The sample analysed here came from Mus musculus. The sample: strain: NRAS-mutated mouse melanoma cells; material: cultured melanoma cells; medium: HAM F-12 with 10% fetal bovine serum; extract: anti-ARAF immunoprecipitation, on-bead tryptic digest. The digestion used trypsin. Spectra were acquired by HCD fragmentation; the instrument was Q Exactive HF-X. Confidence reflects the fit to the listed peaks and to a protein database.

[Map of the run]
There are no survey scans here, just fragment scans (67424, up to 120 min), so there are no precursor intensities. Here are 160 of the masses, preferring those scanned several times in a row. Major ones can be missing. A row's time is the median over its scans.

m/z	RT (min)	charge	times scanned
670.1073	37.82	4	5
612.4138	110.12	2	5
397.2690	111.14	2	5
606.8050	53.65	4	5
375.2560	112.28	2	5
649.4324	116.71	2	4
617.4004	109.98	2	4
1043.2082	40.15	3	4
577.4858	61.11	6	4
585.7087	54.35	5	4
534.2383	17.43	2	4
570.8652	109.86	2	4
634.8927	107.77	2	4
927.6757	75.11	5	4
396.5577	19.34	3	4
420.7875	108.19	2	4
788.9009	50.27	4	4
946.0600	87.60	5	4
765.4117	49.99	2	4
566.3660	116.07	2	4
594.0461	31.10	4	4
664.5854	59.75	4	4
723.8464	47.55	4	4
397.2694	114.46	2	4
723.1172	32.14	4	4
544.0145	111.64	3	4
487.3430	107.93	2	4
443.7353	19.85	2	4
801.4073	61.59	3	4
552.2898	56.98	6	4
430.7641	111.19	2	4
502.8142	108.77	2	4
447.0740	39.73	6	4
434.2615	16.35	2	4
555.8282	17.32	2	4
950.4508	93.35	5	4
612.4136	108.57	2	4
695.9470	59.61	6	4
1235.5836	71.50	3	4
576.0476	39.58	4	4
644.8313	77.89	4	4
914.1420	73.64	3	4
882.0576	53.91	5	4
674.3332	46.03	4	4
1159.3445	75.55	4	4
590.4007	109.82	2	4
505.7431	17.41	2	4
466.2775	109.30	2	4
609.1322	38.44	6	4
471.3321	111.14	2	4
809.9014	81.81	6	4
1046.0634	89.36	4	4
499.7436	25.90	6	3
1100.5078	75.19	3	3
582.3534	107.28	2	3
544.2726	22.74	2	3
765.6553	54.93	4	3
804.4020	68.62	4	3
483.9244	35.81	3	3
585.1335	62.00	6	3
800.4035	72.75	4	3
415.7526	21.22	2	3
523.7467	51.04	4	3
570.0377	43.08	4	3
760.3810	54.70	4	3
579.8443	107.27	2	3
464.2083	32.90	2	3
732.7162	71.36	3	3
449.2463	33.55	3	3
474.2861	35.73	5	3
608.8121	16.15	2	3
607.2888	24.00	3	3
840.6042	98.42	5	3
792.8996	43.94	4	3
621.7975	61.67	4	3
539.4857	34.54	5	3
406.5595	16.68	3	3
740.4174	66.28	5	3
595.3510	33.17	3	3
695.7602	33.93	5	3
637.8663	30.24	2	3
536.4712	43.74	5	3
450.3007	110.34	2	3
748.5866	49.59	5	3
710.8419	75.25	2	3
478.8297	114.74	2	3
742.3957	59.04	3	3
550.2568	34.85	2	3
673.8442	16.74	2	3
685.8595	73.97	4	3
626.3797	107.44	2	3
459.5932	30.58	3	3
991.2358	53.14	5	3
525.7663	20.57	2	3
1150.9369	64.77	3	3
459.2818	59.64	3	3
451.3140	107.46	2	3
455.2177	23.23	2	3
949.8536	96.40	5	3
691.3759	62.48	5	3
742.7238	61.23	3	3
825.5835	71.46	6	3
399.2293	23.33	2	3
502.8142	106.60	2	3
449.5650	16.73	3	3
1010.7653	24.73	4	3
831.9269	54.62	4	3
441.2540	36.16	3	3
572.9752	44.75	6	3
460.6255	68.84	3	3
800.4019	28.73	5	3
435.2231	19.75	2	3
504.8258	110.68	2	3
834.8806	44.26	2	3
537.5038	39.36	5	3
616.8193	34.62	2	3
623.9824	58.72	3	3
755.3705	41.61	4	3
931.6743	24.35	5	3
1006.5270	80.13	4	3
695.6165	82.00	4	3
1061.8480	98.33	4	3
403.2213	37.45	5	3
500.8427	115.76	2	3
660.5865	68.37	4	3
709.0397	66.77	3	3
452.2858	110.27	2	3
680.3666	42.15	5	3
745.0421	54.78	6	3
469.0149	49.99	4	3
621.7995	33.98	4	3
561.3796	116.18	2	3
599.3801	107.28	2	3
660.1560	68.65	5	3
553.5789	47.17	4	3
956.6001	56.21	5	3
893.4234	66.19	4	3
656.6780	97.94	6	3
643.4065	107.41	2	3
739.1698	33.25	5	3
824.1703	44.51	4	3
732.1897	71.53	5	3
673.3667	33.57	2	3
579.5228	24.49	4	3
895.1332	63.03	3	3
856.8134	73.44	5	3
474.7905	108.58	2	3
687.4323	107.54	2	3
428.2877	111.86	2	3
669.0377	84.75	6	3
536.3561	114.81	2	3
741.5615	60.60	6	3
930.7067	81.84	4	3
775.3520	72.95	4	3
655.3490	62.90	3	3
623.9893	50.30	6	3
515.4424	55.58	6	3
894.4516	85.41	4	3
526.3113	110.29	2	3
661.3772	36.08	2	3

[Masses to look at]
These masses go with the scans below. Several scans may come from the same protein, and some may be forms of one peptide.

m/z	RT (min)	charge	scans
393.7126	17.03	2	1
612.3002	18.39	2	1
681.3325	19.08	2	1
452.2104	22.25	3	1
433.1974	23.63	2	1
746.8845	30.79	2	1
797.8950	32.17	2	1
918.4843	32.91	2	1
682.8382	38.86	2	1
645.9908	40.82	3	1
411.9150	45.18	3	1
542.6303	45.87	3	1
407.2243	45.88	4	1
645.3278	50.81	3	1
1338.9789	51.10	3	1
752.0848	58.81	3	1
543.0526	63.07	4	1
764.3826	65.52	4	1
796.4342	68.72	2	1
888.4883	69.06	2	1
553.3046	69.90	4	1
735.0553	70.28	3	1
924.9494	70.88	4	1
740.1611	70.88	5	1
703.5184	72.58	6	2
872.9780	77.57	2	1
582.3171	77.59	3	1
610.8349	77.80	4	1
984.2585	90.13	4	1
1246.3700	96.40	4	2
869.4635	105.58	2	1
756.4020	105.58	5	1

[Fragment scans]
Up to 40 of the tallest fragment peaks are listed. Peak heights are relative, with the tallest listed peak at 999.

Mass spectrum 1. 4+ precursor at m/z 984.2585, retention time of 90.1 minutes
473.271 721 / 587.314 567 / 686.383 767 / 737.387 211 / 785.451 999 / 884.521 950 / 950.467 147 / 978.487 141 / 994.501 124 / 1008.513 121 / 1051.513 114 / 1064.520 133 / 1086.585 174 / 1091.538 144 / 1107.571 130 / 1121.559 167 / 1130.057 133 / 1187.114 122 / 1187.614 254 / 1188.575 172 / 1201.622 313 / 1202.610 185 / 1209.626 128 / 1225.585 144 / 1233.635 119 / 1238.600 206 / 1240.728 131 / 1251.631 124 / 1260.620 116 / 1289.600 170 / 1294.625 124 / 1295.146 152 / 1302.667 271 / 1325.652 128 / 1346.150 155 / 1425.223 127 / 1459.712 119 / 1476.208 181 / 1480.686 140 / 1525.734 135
First choice: LFIGGLNVQTSESGLRGHFEAFGTLTDCVVVVNPQTK (prob. 90%)
Source protein: Heterogeneous nuclear ribonucleoprotein A0 (Hnrnpa0, Q9CX86)
Peaks accounted for: y4 473.27; y5 587.31; y6 686.38; y7 785.45; y8 884.52; y10 1086.59; y11 1201.62; y12 1302.67; y34³⁺ 1187.61; b21²⁺ 1107.57; b23²⁺ 1209.63; b28²⁺ 1476.21; b29²⁺ 1525.73; b24-NH3²⁺ 1251.63

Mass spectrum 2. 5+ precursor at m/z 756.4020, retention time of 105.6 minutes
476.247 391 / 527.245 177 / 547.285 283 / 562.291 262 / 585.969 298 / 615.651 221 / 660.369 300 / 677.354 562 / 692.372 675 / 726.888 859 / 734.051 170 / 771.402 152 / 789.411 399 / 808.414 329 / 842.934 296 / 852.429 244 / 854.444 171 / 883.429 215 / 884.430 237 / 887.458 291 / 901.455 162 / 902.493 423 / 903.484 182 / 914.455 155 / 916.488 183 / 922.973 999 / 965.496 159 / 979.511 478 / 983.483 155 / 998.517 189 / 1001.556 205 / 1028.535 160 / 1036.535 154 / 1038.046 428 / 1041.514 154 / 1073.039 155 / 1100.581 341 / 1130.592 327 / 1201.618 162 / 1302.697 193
First choice: SRTTSHGRVGATAAVYSAAILEYLTAEVLELAGNASK (prob. 90%)
Source protein: Histone H2A.Z (H2az1, P0C0S6)
Peaks accounted for: y5 476.25; y6 547.29; y7 660.37; y8 789.41; y9 902.49; y10 1001.56; y11 1130.59; y13 1302.70; y16²⁺ 854.44; b14²⁺ 677.35; b15²⁺ 726.89; b16²⁺ 808.41; b18²⁺ 887.46; b19²⁺ 922.97; b19³⁺ 615.65; b20²⁺ 979.51; b22²⁺ 1100.58; b22³⁺ 734.05; y8-H2O 771.40; b9-NH3 965.50; b17-H2O²⁺ 842.93; b19-NH3²⁺ 914.46

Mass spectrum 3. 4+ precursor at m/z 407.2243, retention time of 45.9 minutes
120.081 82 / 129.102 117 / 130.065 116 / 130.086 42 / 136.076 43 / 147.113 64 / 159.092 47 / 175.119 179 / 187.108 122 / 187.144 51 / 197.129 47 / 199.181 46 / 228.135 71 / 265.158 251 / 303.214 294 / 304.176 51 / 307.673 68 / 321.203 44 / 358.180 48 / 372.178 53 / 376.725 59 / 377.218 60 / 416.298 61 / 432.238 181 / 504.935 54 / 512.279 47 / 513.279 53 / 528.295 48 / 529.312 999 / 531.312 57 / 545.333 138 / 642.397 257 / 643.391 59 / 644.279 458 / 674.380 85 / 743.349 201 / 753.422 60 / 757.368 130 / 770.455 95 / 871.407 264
First choice: LDRWADVQLPEKR (prob. 99%)
Source protein: Putative helicase MOV-10 (Mov10, P23249)
Peaks accounted for: y1 175.12; y2 303.21; y4 529.31; y4²⁺ 265.16; y5 642.40; y6 770.46; y9²⁺ 528.30; y12³⁺ 504.94; b6 757.37; y4-NH3 512.28; y6-NH3 753.42; y6-H2O²⁺ 376.73; y6-NH3²⁺ 377.22; int VQ 228.14; Imm-W 159.09

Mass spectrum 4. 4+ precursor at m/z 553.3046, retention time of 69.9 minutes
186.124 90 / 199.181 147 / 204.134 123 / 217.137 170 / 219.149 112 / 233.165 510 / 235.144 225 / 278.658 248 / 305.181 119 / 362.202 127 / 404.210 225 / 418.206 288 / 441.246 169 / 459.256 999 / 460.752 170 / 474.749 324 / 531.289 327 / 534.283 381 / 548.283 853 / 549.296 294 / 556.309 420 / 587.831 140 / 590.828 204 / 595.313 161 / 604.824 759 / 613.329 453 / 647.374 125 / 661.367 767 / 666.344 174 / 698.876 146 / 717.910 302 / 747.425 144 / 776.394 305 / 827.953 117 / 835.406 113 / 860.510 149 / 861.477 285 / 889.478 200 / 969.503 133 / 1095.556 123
First choice: FISEDRLPHLLLYGPPGTGK (prob. 99%)
Source protein: Replication factor C subunit 5 (Rfc5, Q9D0F6)
Peaks accounted for: y2 204.13; y3 305.18; y4 362.20; y5 459.26; y6 556.31; y6²⁺ 278.66; y7 613.33; y8 776.39; y9 889.48; b9 1095.56; b9²⁺ 548.28; b10²⁺ 604.82; b11²⁺ 661.37; b11³⁺ 441.25; b12²⁺ 717.91; b14²⁺ 827.95; y2-H2O 186.12; a2 233.17

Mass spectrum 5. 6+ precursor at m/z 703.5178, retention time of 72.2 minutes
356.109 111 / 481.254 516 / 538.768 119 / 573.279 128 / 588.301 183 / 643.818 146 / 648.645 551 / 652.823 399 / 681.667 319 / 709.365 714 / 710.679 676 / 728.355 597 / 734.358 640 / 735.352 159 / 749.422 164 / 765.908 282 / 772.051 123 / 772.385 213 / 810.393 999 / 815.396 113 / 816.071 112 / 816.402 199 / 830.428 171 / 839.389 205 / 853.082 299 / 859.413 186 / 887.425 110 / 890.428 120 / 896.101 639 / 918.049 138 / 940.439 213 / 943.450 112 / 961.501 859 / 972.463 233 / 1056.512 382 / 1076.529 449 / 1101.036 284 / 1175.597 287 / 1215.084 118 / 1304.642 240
First choice: no peptide assigned

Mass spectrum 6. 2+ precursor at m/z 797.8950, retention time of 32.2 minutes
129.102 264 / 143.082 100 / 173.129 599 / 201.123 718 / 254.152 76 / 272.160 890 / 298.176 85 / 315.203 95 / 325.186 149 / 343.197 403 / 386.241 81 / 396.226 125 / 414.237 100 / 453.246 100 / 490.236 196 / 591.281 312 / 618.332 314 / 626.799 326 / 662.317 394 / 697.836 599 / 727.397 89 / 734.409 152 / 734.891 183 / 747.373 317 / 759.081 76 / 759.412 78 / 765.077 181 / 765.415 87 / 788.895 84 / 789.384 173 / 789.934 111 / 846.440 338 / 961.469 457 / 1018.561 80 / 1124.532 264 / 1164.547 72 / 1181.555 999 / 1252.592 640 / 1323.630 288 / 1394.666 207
First choice: SLAAAGYDVEKNNSR (prob. 99%)
Source protein: Histone H1.1 (H1-1, P43275)
Peaks accounted for: y4 490.24; y5 618.33; y6 747.37; y7 846.44; y8 961.47; y9 1124.53; y10 1181.56; y10²⁺ 591.28; y11 1252.59; y11²⁺ 626.80; y12 1323.63; y12²⁺ 662.32; y13 1394.67; y13²⁺ 697.84; b2 201.12; b3 272.16; b4 343.20; b5 414.24; b3-H2O 254.15; b4-H2O 325.19; b5-H2O 396.23; b6-H2O 453.25; a2 173.13; a4 315.20; a5 386.24; precursor-H2O²⁺ 788.90; precursor-NH3²⁺ 789.38; int AA 143.08

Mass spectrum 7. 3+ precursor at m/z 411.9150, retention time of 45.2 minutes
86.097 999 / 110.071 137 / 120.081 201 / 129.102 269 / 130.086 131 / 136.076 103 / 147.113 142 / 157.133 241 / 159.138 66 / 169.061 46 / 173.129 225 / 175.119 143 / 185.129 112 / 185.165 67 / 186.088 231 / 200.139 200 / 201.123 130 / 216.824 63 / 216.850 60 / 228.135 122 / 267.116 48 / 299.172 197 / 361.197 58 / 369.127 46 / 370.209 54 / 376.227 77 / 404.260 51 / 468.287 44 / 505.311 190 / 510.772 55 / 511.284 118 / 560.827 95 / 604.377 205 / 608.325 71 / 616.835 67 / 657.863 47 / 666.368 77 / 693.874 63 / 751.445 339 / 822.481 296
First choice: IANLAFVTKTR (prob. 99%)
Source protein: Putative helicase MOV-10 (Mov10, P23249)
Peaks accounted for: y1 175.12; y3 404.26; y4 505.31; y5 604.38; y6 751.45; y6²⁺ 376.23; y7 822.48; y8²⁺ 468.29; y10²⁺ 560.83; b2 185.13; b3 299.17; a2 157.13; int VT-CO 173.13; int AN 186.09; int NL-CO 200.14; int VT 201.12; int NL 228.14; int ANLA 370.21; Imm-L/I 86.10; Imm-F 120.08

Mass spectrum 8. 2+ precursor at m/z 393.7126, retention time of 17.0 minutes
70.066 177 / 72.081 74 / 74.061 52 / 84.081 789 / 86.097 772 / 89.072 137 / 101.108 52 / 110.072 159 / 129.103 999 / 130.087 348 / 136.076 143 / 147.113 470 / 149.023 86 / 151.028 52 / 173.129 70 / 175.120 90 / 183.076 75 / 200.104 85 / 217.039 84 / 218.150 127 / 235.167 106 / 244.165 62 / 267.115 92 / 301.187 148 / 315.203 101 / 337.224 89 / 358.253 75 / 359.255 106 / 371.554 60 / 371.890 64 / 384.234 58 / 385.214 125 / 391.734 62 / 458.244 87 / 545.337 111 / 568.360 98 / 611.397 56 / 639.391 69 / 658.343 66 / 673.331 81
First choice: QPLM(ox)GPK (prob. 60%)
Peaks accounted for: y1 147.11; y2 244.17; y3 301.19; y1-H2O 129.10; y1-NH3 130.09; Imm-P 70.07; Imm-K-NH3 84.08; Imm-L/I 86.10; Imm-K 101.11

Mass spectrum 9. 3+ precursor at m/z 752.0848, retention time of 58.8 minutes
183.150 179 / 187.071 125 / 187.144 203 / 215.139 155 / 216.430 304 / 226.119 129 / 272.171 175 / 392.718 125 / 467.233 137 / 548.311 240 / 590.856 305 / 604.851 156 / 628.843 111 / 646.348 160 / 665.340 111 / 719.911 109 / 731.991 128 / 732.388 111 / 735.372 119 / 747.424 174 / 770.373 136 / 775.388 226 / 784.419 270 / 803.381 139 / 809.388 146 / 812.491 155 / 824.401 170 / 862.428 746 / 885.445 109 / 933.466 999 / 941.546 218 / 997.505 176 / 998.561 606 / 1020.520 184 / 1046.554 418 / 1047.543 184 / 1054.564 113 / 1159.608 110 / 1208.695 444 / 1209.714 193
First choice: LTSLRAGIEGPLLASEVERDK (prob. 99%)
Source protein: Protein SON (Son, Q9QX47)
Peaks accounted for: y5 646.35; y6 775.39; y7 862.43; y8 933.47; y8²⁺ 467.23; y9 1046.55; y11²⁺ 628.84; b2 215.14; b8 812.49; b9 941.55; b10 998.56; b11²⁺ 548.31; b12 1208.70; b12²⁺ 604.85; b20²⁺ 1054.56; a2 187.14; int EG 187.07

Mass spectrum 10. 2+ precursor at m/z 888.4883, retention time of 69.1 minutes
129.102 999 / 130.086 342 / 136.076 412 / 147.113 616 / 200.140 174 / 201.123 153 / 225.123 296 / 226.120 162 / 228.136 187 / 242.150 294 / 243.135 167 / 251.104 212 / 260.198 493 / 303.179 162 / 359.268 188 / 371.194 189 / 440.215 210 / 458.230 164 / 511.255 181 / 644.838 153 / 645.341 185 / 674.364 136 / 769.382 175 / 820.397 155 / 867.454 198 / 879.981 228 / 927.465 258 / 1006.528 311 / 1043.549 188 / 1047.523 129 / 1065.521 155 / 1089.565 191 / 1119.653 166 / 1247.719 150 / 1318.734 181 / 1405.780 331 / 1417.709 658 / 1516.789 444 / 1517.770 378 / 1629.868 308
First choice: (ac)-SLQSAQYLRQAEVLK (prob. 99%)
Source protein: Nonsense-mediated mRNA decay factor SMG7 (Smg7, Q5RJH6)
Peaks accounted for: y1 147.11; y2 260.20; y3 359.27; y9 1119.65; y10 1247.72; y11 1318.73; y12 1405.78; b2 243.14; b3 371.19; b4 458.23; b7 820.40; b9 1089.57; b11²⁺ 644.84; b12 1417.71; b13 1516.79; b14 1629.87; y1-H2O 129.10; y1-NH3 130.09; b2-H2O 225.12; b4-H2O 440.22; b5-H2O 511.26; precursor-NH3²⁺ 879.98; int LQ 242.15; Imm-Y 136.08; b11²⁺ iso1 645.34

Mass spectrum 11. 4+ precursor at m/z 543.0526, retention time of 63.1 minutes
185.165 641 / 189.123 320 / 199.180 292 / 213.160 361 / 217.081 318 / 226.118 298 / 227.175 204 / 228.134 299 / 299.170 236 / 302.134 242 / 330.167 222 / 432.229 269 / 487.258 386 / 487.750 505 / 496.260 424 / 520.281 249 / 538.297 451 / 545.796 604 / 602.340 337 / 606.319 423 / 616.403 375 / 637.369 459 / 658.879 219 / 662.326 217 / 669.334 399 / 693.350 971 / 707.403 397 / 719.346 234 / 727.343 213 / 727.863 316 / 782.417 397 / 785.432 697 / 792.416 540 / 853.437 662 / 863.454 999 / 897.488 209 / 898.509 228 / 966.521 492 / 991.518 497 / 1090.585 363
First choice: KPAGPSVSELIVQAVSSSKER (prob. 99%)
Source protein: Histone H1.1 (H1-1, P43275)
Peaks accounted for: y5 606.32; y6 693.35; y7 792.42; y8 863.45; y8²⁺ 432.23; y9 991.52; y9²⁺ 496.26; y10 1090.59; y10²⁺ 545.80; y11²⁺ 602.34; y12²⁺ 658.88; b6 538.30; b7 637.37; b9 853.44; b10 966.52; y9-H2O²⁺ 487.26; y9-NH3²⁺ 487.75; b6-H2O 520.28; int IV-CO 185.17; int LI-CO 199.18; int IV 213.16; int SE 217.08; int PAG 226.12; int LI 227.18; int VQ 228.13; int VQA 299.17; int SEL 330.17

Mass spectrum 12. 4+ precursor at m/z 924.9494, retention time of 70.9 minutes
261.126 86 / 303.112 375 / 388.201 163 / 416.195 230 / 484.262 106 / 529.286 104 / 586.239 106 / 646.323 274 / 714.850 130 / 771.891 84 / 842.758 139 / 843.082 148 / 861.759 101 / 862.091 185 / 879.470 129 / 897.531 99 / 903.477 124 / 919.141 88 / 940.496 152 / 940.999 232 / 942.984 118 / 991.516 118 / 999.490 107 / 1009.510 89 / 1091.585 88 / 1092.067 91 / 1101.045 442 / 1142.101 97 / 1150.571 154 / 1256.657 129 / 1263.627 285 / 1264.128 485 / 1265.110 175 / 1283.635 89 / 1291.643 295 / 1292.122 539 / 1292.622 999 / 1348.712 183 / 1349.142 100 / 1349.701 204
First choice: GMNLLGGDENLGPEVGMQETLLHPGEEPRDGGHLK (prob. 90%)
Source protein: Protein SON (Son, Q9QX47)
Peaks accounted for: y8 879.47; y12 1291.64; y12²⁺ 646.32; y13²⁺ 714.85; y17²⁺ 942.98; y20²⁺ 1101.05; y21²⁺ 1150.57; y23²⁺ 1263.63; y23³⁺ 842.76; y24²⁺ 1292.12; y24³⁺ 861.76; b3 303.11; b4 416.20; b5 529.29; y24-NH3²⁺ 1283.64; a4 388.20; y24³⁺ iso1 862.09; y23²⁺ iso1 1264.13; y24²⁺ iso1 1292.62

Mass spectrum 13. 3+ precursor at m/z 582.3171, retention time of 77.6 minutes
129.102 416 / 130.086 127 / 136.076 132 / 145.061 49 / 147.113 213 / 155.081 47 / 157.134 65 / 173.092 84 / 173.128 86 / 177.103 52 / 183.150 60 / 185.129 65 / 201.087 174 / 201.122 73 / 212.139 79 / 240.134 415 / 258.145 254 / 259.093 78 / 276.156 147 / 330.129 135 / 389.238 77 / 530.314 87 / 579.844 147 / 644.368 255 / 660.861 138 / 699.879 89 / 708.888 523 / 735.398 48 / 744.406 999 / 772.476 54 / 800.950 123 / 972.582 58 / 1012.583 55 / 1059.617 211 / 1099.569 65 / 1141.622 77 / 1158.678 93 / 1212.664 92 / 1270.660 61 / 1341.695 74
First choice: GSIAEEVSSIRNILEK (prob. 99%)
Source protein: NFX1-type zinc finger-containing protein 1 (Znfx1, Q8R151)
Peaks accounted for: y1 147.11; y2 276.16; y3 389.24; y6 772.48; y8 972.58; y9 1059.62; y9²⁺ 530.31; y10 1158.68; y10²⁺ 579.84; y11²⁺ 644.37; y12²⁺ 708.89; y13²⁺ 744.41; y14²⁺ 800.95; b2 145.06; b3 258.15; b14²⁺ 735.40; y1-H2O 129.10; y1-NH3 130.09; y12-H2O²⁺ 699.88; b3-H2O 240.13; int IA-CO 157.13; int AE-CO 173.09; int SI-CO 173.13; int IA 185.13; int AE 201.09; int SI 201.12; int EE 259.09; int AEE 330.13

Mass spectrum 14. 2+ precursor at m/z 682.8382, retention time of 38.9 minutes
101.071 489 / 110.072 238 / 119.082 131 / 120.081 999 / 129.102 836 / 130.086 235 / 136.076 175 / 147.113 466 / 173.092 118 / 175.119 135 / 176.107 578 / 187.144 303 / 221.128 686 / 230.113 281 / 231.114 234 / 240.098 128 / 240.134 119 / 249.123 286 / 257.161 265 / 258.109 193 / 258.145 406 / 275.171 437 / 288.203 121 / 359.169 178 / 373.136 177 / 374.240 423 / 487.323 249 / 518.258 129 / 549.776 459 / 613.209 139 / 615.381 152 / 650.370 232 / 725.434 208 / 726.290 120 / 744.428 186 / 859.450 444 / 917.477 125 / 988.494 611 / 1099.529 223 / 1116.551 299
First choice: FTQEDEQLVQK (prob. 99%)
Source protein: NFX1-type zinc finger-containing protein 1 (Znfx1, Q8R151)
Peaks accounted for: y1 147.11; y2 275.17; y3 374.24; y4 487.32; y5 615.38; y6 744.43; y7 859.45; y8 988.49; y9 1116.55; b2 249.12; y1-H2O 129.10; y1-NH3 130.09; y2-H2O 257.16; y2-NH3 258.15; y9-NH3 1099.53; y9-H2O²⁺ 549.78; b2-H2O 231.11; b3-H2O 359.17; a2 221.13; int TQ 230.11; int QE-H2O 240.10; int QE 258.11; int QED 373.14; Imm-Q 101.07; Imm-F 120.08

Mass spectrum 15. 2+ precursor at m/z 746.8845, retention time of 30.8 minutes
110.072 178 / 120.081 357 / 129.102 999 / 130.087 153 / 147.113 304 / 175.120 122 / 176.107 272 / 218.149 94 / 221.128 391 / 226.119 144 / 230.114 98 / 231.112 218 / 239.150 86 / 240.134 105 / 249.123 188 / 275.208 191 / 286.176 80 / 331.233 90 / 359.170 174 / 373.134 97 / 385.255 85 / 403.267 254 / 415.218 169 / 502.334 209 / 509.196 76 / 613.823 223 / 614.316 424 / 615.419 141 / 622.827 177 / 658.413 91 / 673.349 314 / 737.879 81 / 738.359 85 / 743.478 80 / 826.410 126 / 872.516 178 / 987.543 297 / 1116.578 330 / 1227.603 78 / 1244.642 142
Relative to scan 14, the neutral mass is about 128.09 Da heavier. Shared peaks include scan 14's b2 and y1. Moved by the same mass: scan 14's y2 to 403.27 (y3 here), y3 to 502.33 (y4 here), y4 to 615.42 (y5 here), y5 to 743.48 (y6 here), y6 to 872.52 (y7 here).
First choice: FTQEDEQLVQKK (prob. 99%)
Source protein: NFX1-type zinc finger-containing protein 1 (Znfx1, Q8R151)
Peaks accounted for: y1 147.11; y2 275.21; y3 403.27; y4 502.33; y5 615.42; y6 743.48; y7 872.52; y8 987.54; y10 1244.64; y10²⁺ 622.83; y11²⁺ 673.35; b2 249.12; y1-H2O 129.10; y1-NH3 130.09; y3-H2O 385.26; y10-H2O²⁺ 613.82; y10-NH3²⁺ 614.32; b2-H2O 231.11; b3-H2O 359.17; a2 221.13; precursor-H2O²⁺ 737.88; int TQ 230.11; int QED 373.13; Imm-F 120.08

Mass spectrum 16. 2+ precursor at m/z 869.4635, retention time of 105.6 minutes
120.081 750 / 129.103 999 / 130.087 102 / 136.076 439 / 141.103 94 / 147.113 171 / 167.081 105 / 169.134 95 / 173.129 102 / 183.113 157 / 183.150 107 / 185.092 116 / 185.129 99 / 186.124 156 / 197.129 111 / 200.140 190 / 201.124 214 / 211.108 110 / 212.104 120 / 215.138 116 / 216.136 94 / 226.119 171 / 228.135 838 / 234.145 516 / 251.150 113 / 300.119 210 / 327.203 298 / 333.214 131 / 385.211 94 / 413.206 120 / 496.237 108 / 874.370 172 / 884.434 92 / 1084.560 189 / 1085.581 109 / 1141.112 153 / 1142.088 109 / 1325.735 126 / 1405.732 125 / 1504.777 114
First choice: (ac)-AADIEQVFRSFVVSK (prob. 90%)
Source protein: Protein SON (Son, Q9QX47)
Peaks accounted for: y1 147.11; y2 234.15; y3 333.21; y11 1325.74; b2 185.09; b3 300.12; b4 413.21; b12 1405.73; b13 1504.78; y1-H2O 129.10; y1-NH3 130.09; y2-H2O 216.14; b2-H2O 167.08; a4 385.21; Imm-F 120.08

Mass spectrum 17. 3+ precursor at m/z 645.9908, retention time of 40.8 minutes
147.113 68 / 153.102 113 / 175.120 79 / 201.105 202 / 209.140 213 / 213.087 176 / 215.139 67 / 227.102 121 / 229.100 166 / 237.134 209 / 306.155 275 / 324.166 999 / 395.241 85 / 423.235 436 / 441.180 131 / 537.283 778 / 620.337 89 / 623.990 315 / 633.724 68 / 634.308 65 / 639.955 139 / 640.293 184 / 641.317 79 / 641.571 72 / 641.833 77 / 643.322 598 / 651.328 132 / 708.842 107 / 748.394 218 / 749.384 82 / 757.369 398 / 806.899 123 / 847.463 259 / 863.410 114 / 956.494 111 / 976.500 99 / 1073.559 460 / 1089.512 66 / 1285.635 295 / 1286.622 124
First choice: SVHVPMPDPEVQERTSK (prob. 99%)
Source protein: NKAP domain containing 1 (Nkapd1, E9PUQ3)
Peaks accounted for: y1 147.11; y5 620.34; y7 847.46; y8 976.50; y9 1073.56; y9²⁺ 537.28; y11 1285.64; y11²⁺ 643.32; y12²⁺ 708.84; y13²⁺ 757.37; y14²⁺ 806.90; b3 324.17; b4 423.24; b6 651.33; b8 863.41; b10 1089.51; b3-H2O 306.16; a4 395.24; int PM-CO 201.11; int VH-CO 209.14; int PD 213.09; int PE 227.10; int PM 229.10; int VH 237.13; int PMPD 441.18

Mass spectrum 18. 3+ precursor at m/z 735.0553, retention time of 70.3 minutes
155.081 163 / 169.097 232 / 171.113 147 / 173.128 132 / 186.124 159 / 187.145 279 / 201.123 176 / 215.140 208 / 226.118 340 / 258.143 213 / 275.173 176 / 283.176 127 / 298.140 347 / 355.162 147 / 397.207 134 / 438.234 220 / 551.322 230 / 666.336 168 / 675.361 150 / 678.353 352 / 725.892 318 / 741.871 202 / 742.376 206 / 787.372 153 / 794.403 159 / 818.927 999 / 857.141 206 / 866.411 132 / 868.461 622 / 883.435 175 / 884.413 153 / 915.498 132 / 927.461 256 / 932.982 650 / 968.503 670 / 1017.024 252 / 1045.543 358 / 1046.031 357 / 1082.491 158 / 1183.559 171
First choice: LGPAEVWTSRQALQDLYQK (prob. 99%)
Source protein: Nonsense-mediated mRNA decay factor SMG7 (Smg7, Q5RJH6)
Peaks accounted for: y2 275.17; y3 438.23; y4 551.32; y5 666.34; y6 794.40; y11²⁺ 675.36; y12²⁺ 725.89; y13²⁺ 818.93; y14²⁺ 868.46; y15²⁺ 932.98; y16²⁺ 968.50; y17²⁺ 1017.02; y17³⁺ 678.35; y18²⁺ 1045.54; b2 171.11; y2-NH3 258.14; int GP 155.08; int PA 169.10; int GPA 226.12; int PAE 298.14; int GPAE 355.16; int PAEV 397.21

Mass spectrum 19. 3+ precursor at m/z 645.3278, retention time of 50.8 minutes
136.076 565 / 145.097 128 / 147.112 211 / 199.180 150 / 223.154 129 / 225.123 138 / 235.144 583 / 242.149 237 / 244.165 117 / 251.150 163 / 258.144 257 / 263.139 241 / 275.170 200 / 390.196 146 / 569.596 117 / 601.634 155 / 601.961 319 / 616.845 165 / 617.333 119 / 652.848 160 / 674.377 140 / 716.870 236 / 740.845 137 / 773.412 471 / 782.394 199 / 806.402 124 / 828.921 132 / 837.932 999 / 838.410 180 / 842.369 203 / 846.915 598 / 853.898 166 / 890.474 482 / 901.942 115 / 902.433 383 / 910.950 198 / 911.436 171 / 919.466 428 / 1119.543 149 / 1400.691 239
First choice: IQEESDMWKIRELEK (prob. 90%)
Source protein: NKAP domain containing 1 (Nkapd1, E9PUQ3)
Peaks accounted for: y1 147.11; y5 674.38; y9²⁺ 616.85; y12²⁺ 782.39; y13²⁺ 846.92; y14²⁺ 910.95; b2 242.15; y2-H2O 258.14; y13-NH3²⁺ 838.41; y14-H2O²⁺ 901.94; y14-NH3²⁺ 902.43; b2-NH3 225.12

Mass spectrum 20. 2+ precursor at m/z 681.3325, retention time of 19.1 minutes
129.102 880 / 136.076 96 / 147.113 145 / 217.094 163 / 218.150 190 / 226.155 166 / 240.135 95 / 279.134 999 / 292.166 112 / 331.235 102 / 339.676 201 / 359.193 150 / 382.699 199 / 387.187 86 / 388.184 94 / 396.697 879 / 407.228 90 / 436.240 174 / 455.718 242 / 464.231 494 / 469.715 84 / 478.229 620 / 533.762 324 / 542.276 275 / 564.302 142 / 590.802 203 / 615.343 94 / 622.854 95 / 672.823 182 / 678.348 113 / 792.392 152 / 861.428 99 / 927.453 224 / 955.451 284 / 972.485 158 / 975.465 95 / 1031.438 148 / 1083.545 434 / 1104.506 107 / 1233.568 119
First choice: KEENGTDQELAK (prob. 99%)
Source protein: NFX1-type zinc finger-containing protein 1 (Znfx1, Q8R151)
Peaks accounted for: y1 147.11; y2 218.15; y3 331.24; y8 861.43; y9 975.47; y10 1104.51; y11 1233.57; b3 387.19; b9 1031.44; y1-H2O 129.10; b2-H2O 240.14; a3 359.19; precursor-NH3²⁺ 672.82

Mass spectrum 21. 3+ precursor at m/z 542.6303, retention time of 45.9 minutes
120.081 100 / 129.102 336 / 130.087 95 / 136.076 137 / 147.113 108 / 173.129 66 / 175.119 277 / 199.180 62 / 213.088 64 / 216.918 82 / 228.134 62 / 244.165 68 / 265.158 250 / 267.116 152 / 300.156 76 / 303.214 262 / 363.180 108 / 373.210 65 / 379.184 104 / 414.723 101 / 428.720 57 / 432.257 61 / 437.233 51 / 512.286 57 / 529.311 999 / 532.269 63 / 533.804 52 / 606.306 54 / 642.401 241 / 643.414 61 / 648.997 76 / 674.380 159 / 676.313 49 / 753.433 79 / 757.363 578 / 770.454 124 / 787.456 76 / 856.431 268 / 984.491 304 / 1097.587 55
The same neutral mass as scan 3, at another charge and at about the same time. Recurring here: that scan's b6, y1, y2, y4, y4²⁺ and y6.
First choice: LDRWADVQLPEKR (prob. 99%)
Source protein: Putative helicase MOV-10 (Mov10, P23249)
Peaks accounted for: y1 175.12; y2 303.21; y3 432.26; y4 529.31; y4²⁺ 265.16; y6 770.45; b6 757.36; b6²⁺ 379.18; b7 856.43; b7²⁺ 428.72; b8 984.49; y4-NH3 512.29; y6-NH3 753.43; int VQ 228.13

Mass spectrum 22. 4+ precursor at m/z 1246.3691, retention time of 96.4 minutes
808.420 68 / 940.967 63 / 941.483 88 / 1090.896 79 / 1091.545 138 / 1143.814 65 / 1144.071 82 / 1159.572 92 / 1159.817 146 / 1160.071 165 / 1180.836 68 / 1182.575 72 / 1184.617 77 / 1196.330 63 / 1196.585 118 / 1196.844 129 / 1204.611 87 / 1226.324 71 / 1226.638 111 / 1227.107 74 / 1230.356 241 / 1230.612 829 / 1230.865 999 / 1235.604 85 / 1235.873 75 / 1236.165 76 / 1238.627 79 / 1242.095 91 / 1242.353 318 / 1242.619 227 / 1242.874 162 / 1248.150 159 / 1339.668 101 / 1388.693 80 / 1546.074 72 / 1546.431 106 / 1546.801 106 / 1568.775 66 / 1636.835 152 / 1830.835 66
First choice: not identified

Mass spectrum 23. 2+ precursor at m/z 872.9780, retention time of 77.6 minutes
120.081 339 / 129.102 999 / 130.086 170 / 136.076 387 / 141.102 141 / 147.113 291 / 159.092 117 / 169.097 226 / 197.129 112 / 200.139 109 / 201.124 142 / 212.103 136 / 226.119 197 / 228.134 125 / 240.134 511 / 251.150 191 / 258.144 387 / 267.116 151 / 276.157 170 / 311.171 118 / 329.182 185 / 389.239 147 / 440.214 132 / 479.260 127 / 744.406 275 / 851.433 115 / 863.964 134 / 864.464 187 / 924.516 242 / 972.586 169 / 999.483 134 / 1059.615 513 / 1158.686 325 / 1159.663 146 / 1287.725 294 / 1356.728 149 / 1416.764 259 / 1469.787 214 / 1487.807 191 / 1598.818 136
Same neutral mass as scan 13, at another charge and at about the same time. The peaks in common include scan 13's b3, y1, y2, y3, y8, y9, y10 and y13²⁺.
First choice: GSIAEEVSSIRNILEK (prob. 99%)
Source protein: NFX1-type zinc finger-containing protein 1 (Znfx1, Q8R151)
Peaks accounted for: y1 147.11; y2 276.16; y3 389.24; y8 972.59; y9 1059.62; y10 1158.69; y11 1287.73; y12 1416.76; y13 1487.81; y13²⁺ 744.41; b3 258.14; b4 329.18; b14 1469.79; y1-H2O 129.10; y1-NH3 130.09; b3-H2O 240.13; b4-H2O 311.17; b5-H2O 440.21; precursor-H2O²⁺ 863.96; precursor-NH3²⁺ 864.46; int NI-CO 200.14; int SI 201.12; int NI 228.13

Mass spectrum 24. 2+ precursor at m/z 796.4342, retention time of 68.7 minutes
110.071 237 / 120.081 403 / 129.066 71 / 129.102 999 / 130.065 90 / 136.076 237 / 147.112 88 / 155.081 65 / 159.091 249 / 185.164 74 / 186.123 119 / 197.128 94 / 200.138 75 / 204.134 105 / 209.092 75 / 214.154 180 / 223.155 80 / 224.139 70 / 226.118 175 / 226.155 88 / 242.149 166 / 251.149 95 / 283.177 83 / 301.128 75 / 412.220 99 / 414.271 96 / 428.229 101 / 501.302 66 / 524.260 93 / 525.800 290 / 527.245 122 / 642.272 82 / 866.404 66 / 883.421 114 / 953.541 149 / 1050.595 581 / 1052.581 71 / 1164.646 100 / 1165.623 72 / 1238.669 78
First choice: QLWNPPQVQSPLGK (prob. 99%)
Source protein: Nonsense-mediated mRNA decay factor SMG7 (Smg7, Q5RJH6)
Peaks accounted for: y1 147.11; y2 204.13; y4 414.27; y5 501.30; y9 953.54; y10 1050.60; y10²⁺ 525.80; y11 1164.65; b2 242.15; b3 428.23; y1-H2O 129.10; y2-H2O 186.12; b2-H2O 224.14; b4-H2O 524.26; a2 214.15; int VQSP 412.22; Imm-W 159.09

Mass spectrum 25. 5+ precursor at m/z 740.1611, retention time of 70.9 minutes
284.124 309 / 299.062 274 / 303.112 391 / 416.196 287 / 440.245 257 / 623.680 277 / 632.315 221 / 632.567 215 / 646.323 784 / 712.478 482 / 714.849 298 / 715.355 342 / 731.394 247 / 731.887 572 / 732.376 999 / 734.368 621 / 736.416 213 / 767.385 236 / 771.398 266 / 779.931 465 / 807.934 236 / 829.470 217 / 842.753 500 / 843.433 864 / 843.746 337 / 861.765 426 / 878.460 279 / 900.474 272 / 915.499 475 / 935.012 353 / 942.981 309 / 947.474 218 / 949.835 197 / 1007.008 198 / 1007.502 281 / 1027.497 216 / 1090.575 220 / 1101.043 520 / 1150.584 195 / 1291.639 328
The same neutral mass as scan 12, at another charge and at about the same time. Recurring here: that scan's y12, y12²⁺, y13²⁺, y17²⁺, y20²⁺, y21²⁺, y23³⁺ and y24³⁺.
First choice: GMNLLGGDENLGPEVGMQETLLHPGEEPRDGGHLK (prob. 90%)
Source protein: Protein SON (Son, Q9QX47)
Peaks accounted for: y8²⁺ 440.25; y12 1291.64; y12²⁺ 646.32; y13²⁺ 714.85; y14²⁺ 771.40; y16²⁺ 878.46; y17²⁺ 942.98; y18²⁺ 1007.01; y19³⁺ 715.36; y20²⁺ 1101.04; y20³⁺ 734.37; y21²⁺ 1150.58; y21³⁺ 767.39; y23³⁺ 842.75; y24³⁺ 861.77; b3 303.11; b4 416.20; int GPE 284.12; y18²⁺ iso1 1007.50

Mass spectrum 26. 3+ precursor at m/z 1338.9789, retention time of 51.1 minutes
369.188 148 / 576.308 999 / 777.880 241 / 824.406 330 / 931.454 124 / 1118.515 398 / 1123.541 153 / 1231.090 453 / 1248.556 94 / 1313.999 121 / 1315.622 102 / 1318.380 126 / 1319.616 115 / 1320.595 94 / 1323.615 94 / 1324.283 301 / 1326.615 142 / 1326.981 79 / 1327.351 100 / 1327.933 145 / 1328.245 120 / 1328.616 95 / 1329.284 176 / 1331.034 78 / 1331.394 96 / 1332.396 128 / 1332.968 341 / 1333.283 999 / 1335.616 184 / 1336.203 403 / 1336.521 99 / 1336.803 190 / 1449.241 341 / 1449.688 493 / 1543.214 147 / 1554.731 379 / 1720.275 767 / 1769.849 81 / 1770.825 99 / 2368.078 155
First choice: FREIQQELSSGRSEGQLNGETNPPIEGNQAGDTAASAR (prob. 60%)
Source protein: Protein SON (Son, Q9QX47), if the peptide is right
Peaks accounted for: y6 576.31; y12 1118.52; y16 1554.73; y16²⁺ 777.88; y18 1769.85; y24 2368.08; b7 931.45; b14²⁺ 824.41; b20²⁺ 1123.54; b22²⁺ 1231.09; b32²⁺ 1720.28; b33²⁺ 1770.83; b24-NH3²⁺ 1319.62; precursor-H2O³⁺ 1332.97; precursor-NH3³⁺ 1333.28

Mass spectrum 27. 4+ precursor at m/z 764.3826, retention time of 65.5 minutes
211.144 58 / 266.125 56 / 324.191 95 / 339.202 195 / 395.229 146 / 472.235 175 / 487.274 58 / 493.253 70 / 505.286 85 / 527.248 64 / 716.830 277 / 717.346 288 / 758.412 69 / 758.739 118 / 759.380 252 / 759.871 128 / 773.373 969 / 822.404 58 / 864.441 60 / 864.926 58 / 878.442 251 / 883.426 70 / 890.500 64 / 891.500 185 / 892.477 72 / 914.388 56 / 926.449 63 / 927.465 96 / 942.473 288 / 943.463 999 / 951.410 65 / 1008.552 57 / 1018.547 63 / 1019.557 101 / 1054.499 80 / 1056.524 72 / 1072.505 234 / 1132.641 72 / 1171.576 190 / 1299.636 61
First choice: HQNLPQEREGEGGLPLQVEPEWRNEL (prob. 90%)
Source protein: Putative helicase MOV-10 (Mov10, P23249)
Peaks accounted for: y7 943.46; y7²⁺ 472.24; y8 1072.51; y9 1171.58; y10 1299.64; y21³⁺ 822.40; b2 266.13; b4 493.25; b13²⁺ 716.83; b14²⁺ 773.37; b16²⁺ 878.44; b17²⁺ 942.47; b19²⁺ 1056.52; y8-H2O 1054.50; precursor-H2O⁴⁺ 759.87; int LP 211.14; int LPQ 339.20

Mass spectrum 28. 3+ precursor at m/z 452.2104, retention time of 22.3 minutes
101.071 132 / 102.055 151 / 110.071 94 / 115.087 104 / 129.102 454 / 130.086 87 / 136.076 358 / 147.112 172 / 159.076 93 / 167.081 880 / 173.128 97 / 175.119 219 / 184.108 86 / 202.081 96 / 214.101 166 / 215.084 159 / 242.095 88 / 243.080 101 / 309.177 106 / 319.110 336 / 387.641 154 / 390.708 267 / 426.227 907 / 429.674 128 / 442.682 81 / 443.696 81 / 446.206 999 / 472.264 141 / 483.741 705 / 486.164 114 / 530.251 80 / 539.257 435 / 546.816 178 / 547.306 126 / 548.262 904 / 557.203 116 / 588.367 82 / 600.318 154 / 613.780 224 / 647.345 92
First choice: QMEDAYQGTRR (prob. 99%)
Source protein: NKAP domain containing 1 (Nkapd1, E9PUQ3)
Peaks accounted for: y1 175.12; y5²⁺ 309.18; y6²⁺ 390.71; y7²⁺ 426.23; y8²⁺ 483.74; y9²⁺ 548.26; y10²⁺ 613.78; y4-NH3 472.26; y5-NH3 600.32; y9-H2O²⁺ 539.26; b2-H2O 242.10; b2-NH3 243.08; b4-H2O 486.16; b5-H2O 557.20; a1 101.07; precursor-H2O³⁺ 446.21; int GT 159.08; Imm-E 102.06; Imm-Y 136.08

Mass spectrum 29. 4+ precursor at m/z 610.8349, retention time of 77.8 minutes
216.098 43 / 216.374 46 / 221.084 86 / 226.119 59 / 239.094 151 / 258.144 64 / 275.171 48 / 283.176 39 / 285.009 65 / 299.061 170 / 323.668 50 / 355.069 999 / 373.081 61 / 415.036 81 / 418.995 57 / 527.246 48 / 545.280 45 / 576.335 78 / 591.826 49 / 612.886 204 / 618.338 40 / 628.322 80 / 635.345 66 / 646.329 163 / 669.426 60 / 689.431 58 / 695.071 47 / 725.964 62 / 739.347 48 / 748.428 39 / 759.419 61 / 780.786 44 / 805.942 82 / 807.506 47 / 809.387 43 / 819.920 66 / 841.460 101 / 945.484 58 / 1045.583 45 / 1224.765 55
First choice: YRPQTLADLISHQDILSTIQK (prob. 99%)
Source protein: Replication factor C subunit 5 (Rfc5, Q9D0F6)
Peaks accounted for: y2 275.17; y5 576.34; y6 689.43; y9 1045.58; y10²⁺ 591.83; y11²⁺ 635.35; y13²⁺ 748.43; y14²⁺ 805.94; y15²⁺ 841.46; b4 545.28; b5 646.33; b5²⁺ 323.67; b6 759.42; b8 945.48; b14²⁺ 819.92; y2-NH3 258.14; b5-H2O 628.32; a5 618.34

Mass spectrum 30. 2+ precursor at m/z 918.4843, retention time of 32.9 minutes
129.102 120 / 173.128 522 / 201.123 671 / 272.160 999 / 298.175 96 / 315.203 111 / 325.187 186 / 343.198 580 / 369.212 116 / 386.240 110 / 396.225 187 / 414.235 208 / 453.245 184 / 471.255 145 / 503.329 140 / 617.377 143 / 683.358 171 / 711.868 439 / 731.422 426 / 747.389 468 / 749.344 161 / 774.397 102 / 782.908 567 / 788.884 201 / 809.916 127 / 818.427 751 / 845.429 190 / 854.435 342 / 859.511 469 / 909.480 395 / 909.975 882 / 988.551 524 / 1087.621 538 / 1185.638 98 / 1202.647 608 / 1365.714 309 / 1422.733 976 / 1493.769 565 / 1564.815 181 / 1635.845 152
Against scan 6, this peptide measures about 241.18 Da heavier. Recurring here: that scan's b2, b3, b4 and b5. Shifted by that mass: scan 6's y4 to 731.42 (y6 here), y5 to 859.51 (y7 here), y6 to 988.55 (y8 here), y7 to 1087.62 (y9 here), y8 to 1202.65 (y10 here).
First choice: SLAAAGYDVEKNNSRIK (prob. 99%)
Source protein: Histone H1.1 (H1-1, P43275)
Peaks accounted for: y4 503.33; y5 617.38; y6 731.42; y7 859.51; y8 988.55; y9 1087.62; y10 1202.65; y11 1365.71; y11²⁺ 683.36; y12 1422.73; y12²⁺ 711.87; y13 1493.77; y13²⁺ 747.39; y14 1564.82; y14²⁺ 782.91; y15 1635.85; y15²⁺ 818.43; b2 201.12; b3 272.16; b4 343.20; b5 414.24; b6 471.26; b8 749.34; b15²⁺ 788.88; b16²⁺ 845.43; y1-H2O 129.10; y14-NH3²⁺ 774.40; y15-NH3²⁺ 809.92; b4-H2O 325.19; b5-H2O 396.23; b6-H2O 453.25; a2 173.13; a4 315.20; a5 386.24; precursor-H2O²⁺ 909.48; precursor-NH3²⁺ 909.98

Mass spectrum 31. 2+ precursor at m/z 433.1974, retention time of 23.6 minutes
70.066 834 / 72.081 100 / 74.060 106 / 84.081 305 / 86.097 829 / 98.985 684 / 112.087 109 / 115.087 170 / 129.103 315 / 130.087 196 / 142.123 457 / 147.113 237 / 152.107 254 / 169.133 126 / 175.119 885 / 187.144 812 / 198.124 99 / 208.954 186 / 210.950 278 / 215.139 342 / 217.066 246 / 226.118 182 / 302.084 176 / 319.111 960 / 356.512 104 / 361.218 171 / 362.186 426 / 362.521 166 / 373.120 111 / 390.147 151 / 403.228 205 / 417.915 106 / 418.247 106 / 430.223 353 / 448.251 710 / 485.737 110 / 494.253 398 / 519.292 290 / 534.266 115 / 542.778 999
First choice: not identified

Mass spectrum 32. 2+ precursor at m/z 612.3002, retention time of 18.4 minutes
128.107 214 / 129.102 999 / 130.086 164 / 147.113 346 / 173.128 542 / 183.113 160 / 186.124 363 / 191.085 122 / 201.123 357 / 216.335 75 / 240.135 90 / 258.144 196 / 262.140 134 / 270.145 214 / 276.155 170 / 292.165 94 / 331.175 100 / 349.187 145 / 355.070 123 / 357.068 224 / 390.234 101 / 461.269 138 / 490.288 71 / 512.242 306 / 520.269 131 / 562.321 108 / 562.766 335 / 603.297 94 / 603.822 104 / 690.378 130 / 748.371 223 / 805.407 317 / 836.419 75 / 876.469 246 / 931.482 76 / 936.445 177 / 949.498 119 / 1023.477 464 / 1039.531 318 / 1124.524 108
First choice: VTSMDQTAKDK (prob. 99%)
Source protein: TEA domain family member 1 (Tead1, F6QIG2)
Peaks accounted for: y1 147.11; y2 262.14; y3 390.23; y4 461.27; y5 562.32; y6 690.38; y7 805.41; y8 936.45; y9 1023.48; y9²⁺ 512.24; y10 1124.52; y10²⁺ 562.77; b2 201.12; y1-H2O 129.10; y1-NH3 130.09; b2-H2O 183.11; b3-H2O 270.15; a2 173.13; precursor-H2O²⁺ 603.30
Apparently also in the isolation window: GKYKEETIEK (2+, m/z 612.83): b2 186.12; y2 276.16; b3 349.19; y4 490.29; y6 748.37; b7 836.42; y7 876.47; b8 949.50; y8 1039.53

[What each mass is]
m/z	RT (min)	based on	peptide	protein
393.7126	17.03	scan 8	QPLM(ox)GPK (uncertain)	-
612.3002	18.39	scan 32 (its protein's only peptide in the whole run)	VTSMDQTAKDK	Tead1 (rests on one peptide)
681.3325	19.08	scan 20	KEENGTDQELAK	Znfx1
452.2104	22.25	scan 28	QMEDAYQGTRR	Nkapd1
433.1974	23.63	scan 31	unknown	-
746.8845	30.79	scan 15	FTQEDEQLVQKK	Znfx1
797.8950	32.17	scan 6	SLAAAGYDVEKNNSR	H1-1
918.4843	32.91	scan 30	SLAAAGYDVEKNNSRIK	H1-1
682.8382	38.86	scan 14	FTQEDEQLVQK	Znfx1
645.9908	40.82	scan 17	SVHVPMPDPEVQERTSK	Nkapd1
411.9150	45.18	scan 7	IANLAFVTKTR	Mov10
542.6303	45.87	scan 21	LDRWADVQLPEKR	Mov10
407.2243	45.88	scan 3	LDRWADVQLPEKR	Mov10
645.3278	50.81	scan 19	IQEESDMWKIRELEK	Nkapd1
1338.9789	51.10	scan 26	FREIQQELSSGRSEGQLNGETNPPIEGNQAGDTAASAR (uncertain)	Son, if the peptide is right
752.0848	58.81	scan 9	LTSLRAGIEGPLLASEVERDK	Son
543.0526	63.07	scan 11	KPAGPSVSELIVQAVSSSKER	H1-1
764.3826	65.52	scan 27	HQNLPQEREGEGGLPLQVEPEWRNEL	Mov10
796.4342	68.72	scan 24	QLWNPPQVQSPLGK	Smg7
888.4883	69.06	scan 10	(ac)-SLQSAQYLRQAEVLK	Smg7
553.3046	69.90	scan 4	FISEDRLPHLLLYGPPGTGK	Rfc5
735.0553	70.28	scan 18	LGPAEVWTSRQALQDLYQK	Smg7
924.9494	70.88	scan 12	GMNLLGGDENLGPEVGMQETLLHPGEEPRDGGHLK	Son
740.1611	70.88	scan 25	GMNLLGGDENLGPEVGMQETLLHPGEEPRDGGHLK	Son
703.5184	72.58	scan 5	unknown	-
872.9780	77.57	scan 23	GSIAEEVSSIRNILEK	Znfx1
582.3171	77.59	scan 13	GSIAEEVSSIRNILEK	Znfx1
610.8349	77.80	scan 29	YRPQTLADLISHQDILSTIQK	Rfc5
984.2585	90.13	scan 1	LFIGGLNVQTSESGLRGHFEAFGTLTDCVVVVNPQTK	Hnrnpa0
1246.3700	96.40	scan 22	unknown	-
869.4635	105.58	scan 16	(ac)-AADIEQVFRSFVVSK	Son
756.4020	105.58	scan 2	SRTTSHGRVGATAAVYSAAILEYLTAEVLELAGNASK	H2az1

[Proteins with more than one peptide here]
- Scans 3, 7, 21 and 27: 3 peptides of Putative helicase MOV-10 (Mov10, P23249). These scans cover residues 63-73, 79-91 and 979-1004 of its 1004 residues.
- Scans 4 and 29: 2 peptides of Replication factor C subunit 5 (Rfc5, Q9D0F6). These scans cover residues 25-65 of its 339 residues.
- Scans 6, 11 and 30: 3 peptides of Histone H1.1 (H1-1, P43275). These scans cover residues 36-56 and 67-83 of its 213 residues.
- Scans 9, 12, 16 and 25: 3 peptides of Protein SON (Son, Q9QX47). These scans cover residues 2-16, 1515-1549 and 1770-1790 of its 2444 residues. Scan 26 may belong here too.
- Scans 10, 18 and 24: 3 peptides of Nonsense-mediated mRNA decay factor SMG7 (Smg7, Q5RJH6). These scans cover residues 2-16, 24-42 and 750-763 of its 1138 residues.
- Scans 13, 14, 15, 20 and 23: 4 peptides of NFX1-type zinc finger-containing protein 1 (Znfx1, Q8R151). These scans cover residues 844-855, 1773-1788 and 1792-1803 of its 1909 residues.
- Scans 17, 19 and 28: 3 peptides of NKAP domain containing 1 (Nkapd1, E9PUQ3). These scans cover residues 24-49 and 257-273 of its 292 residues.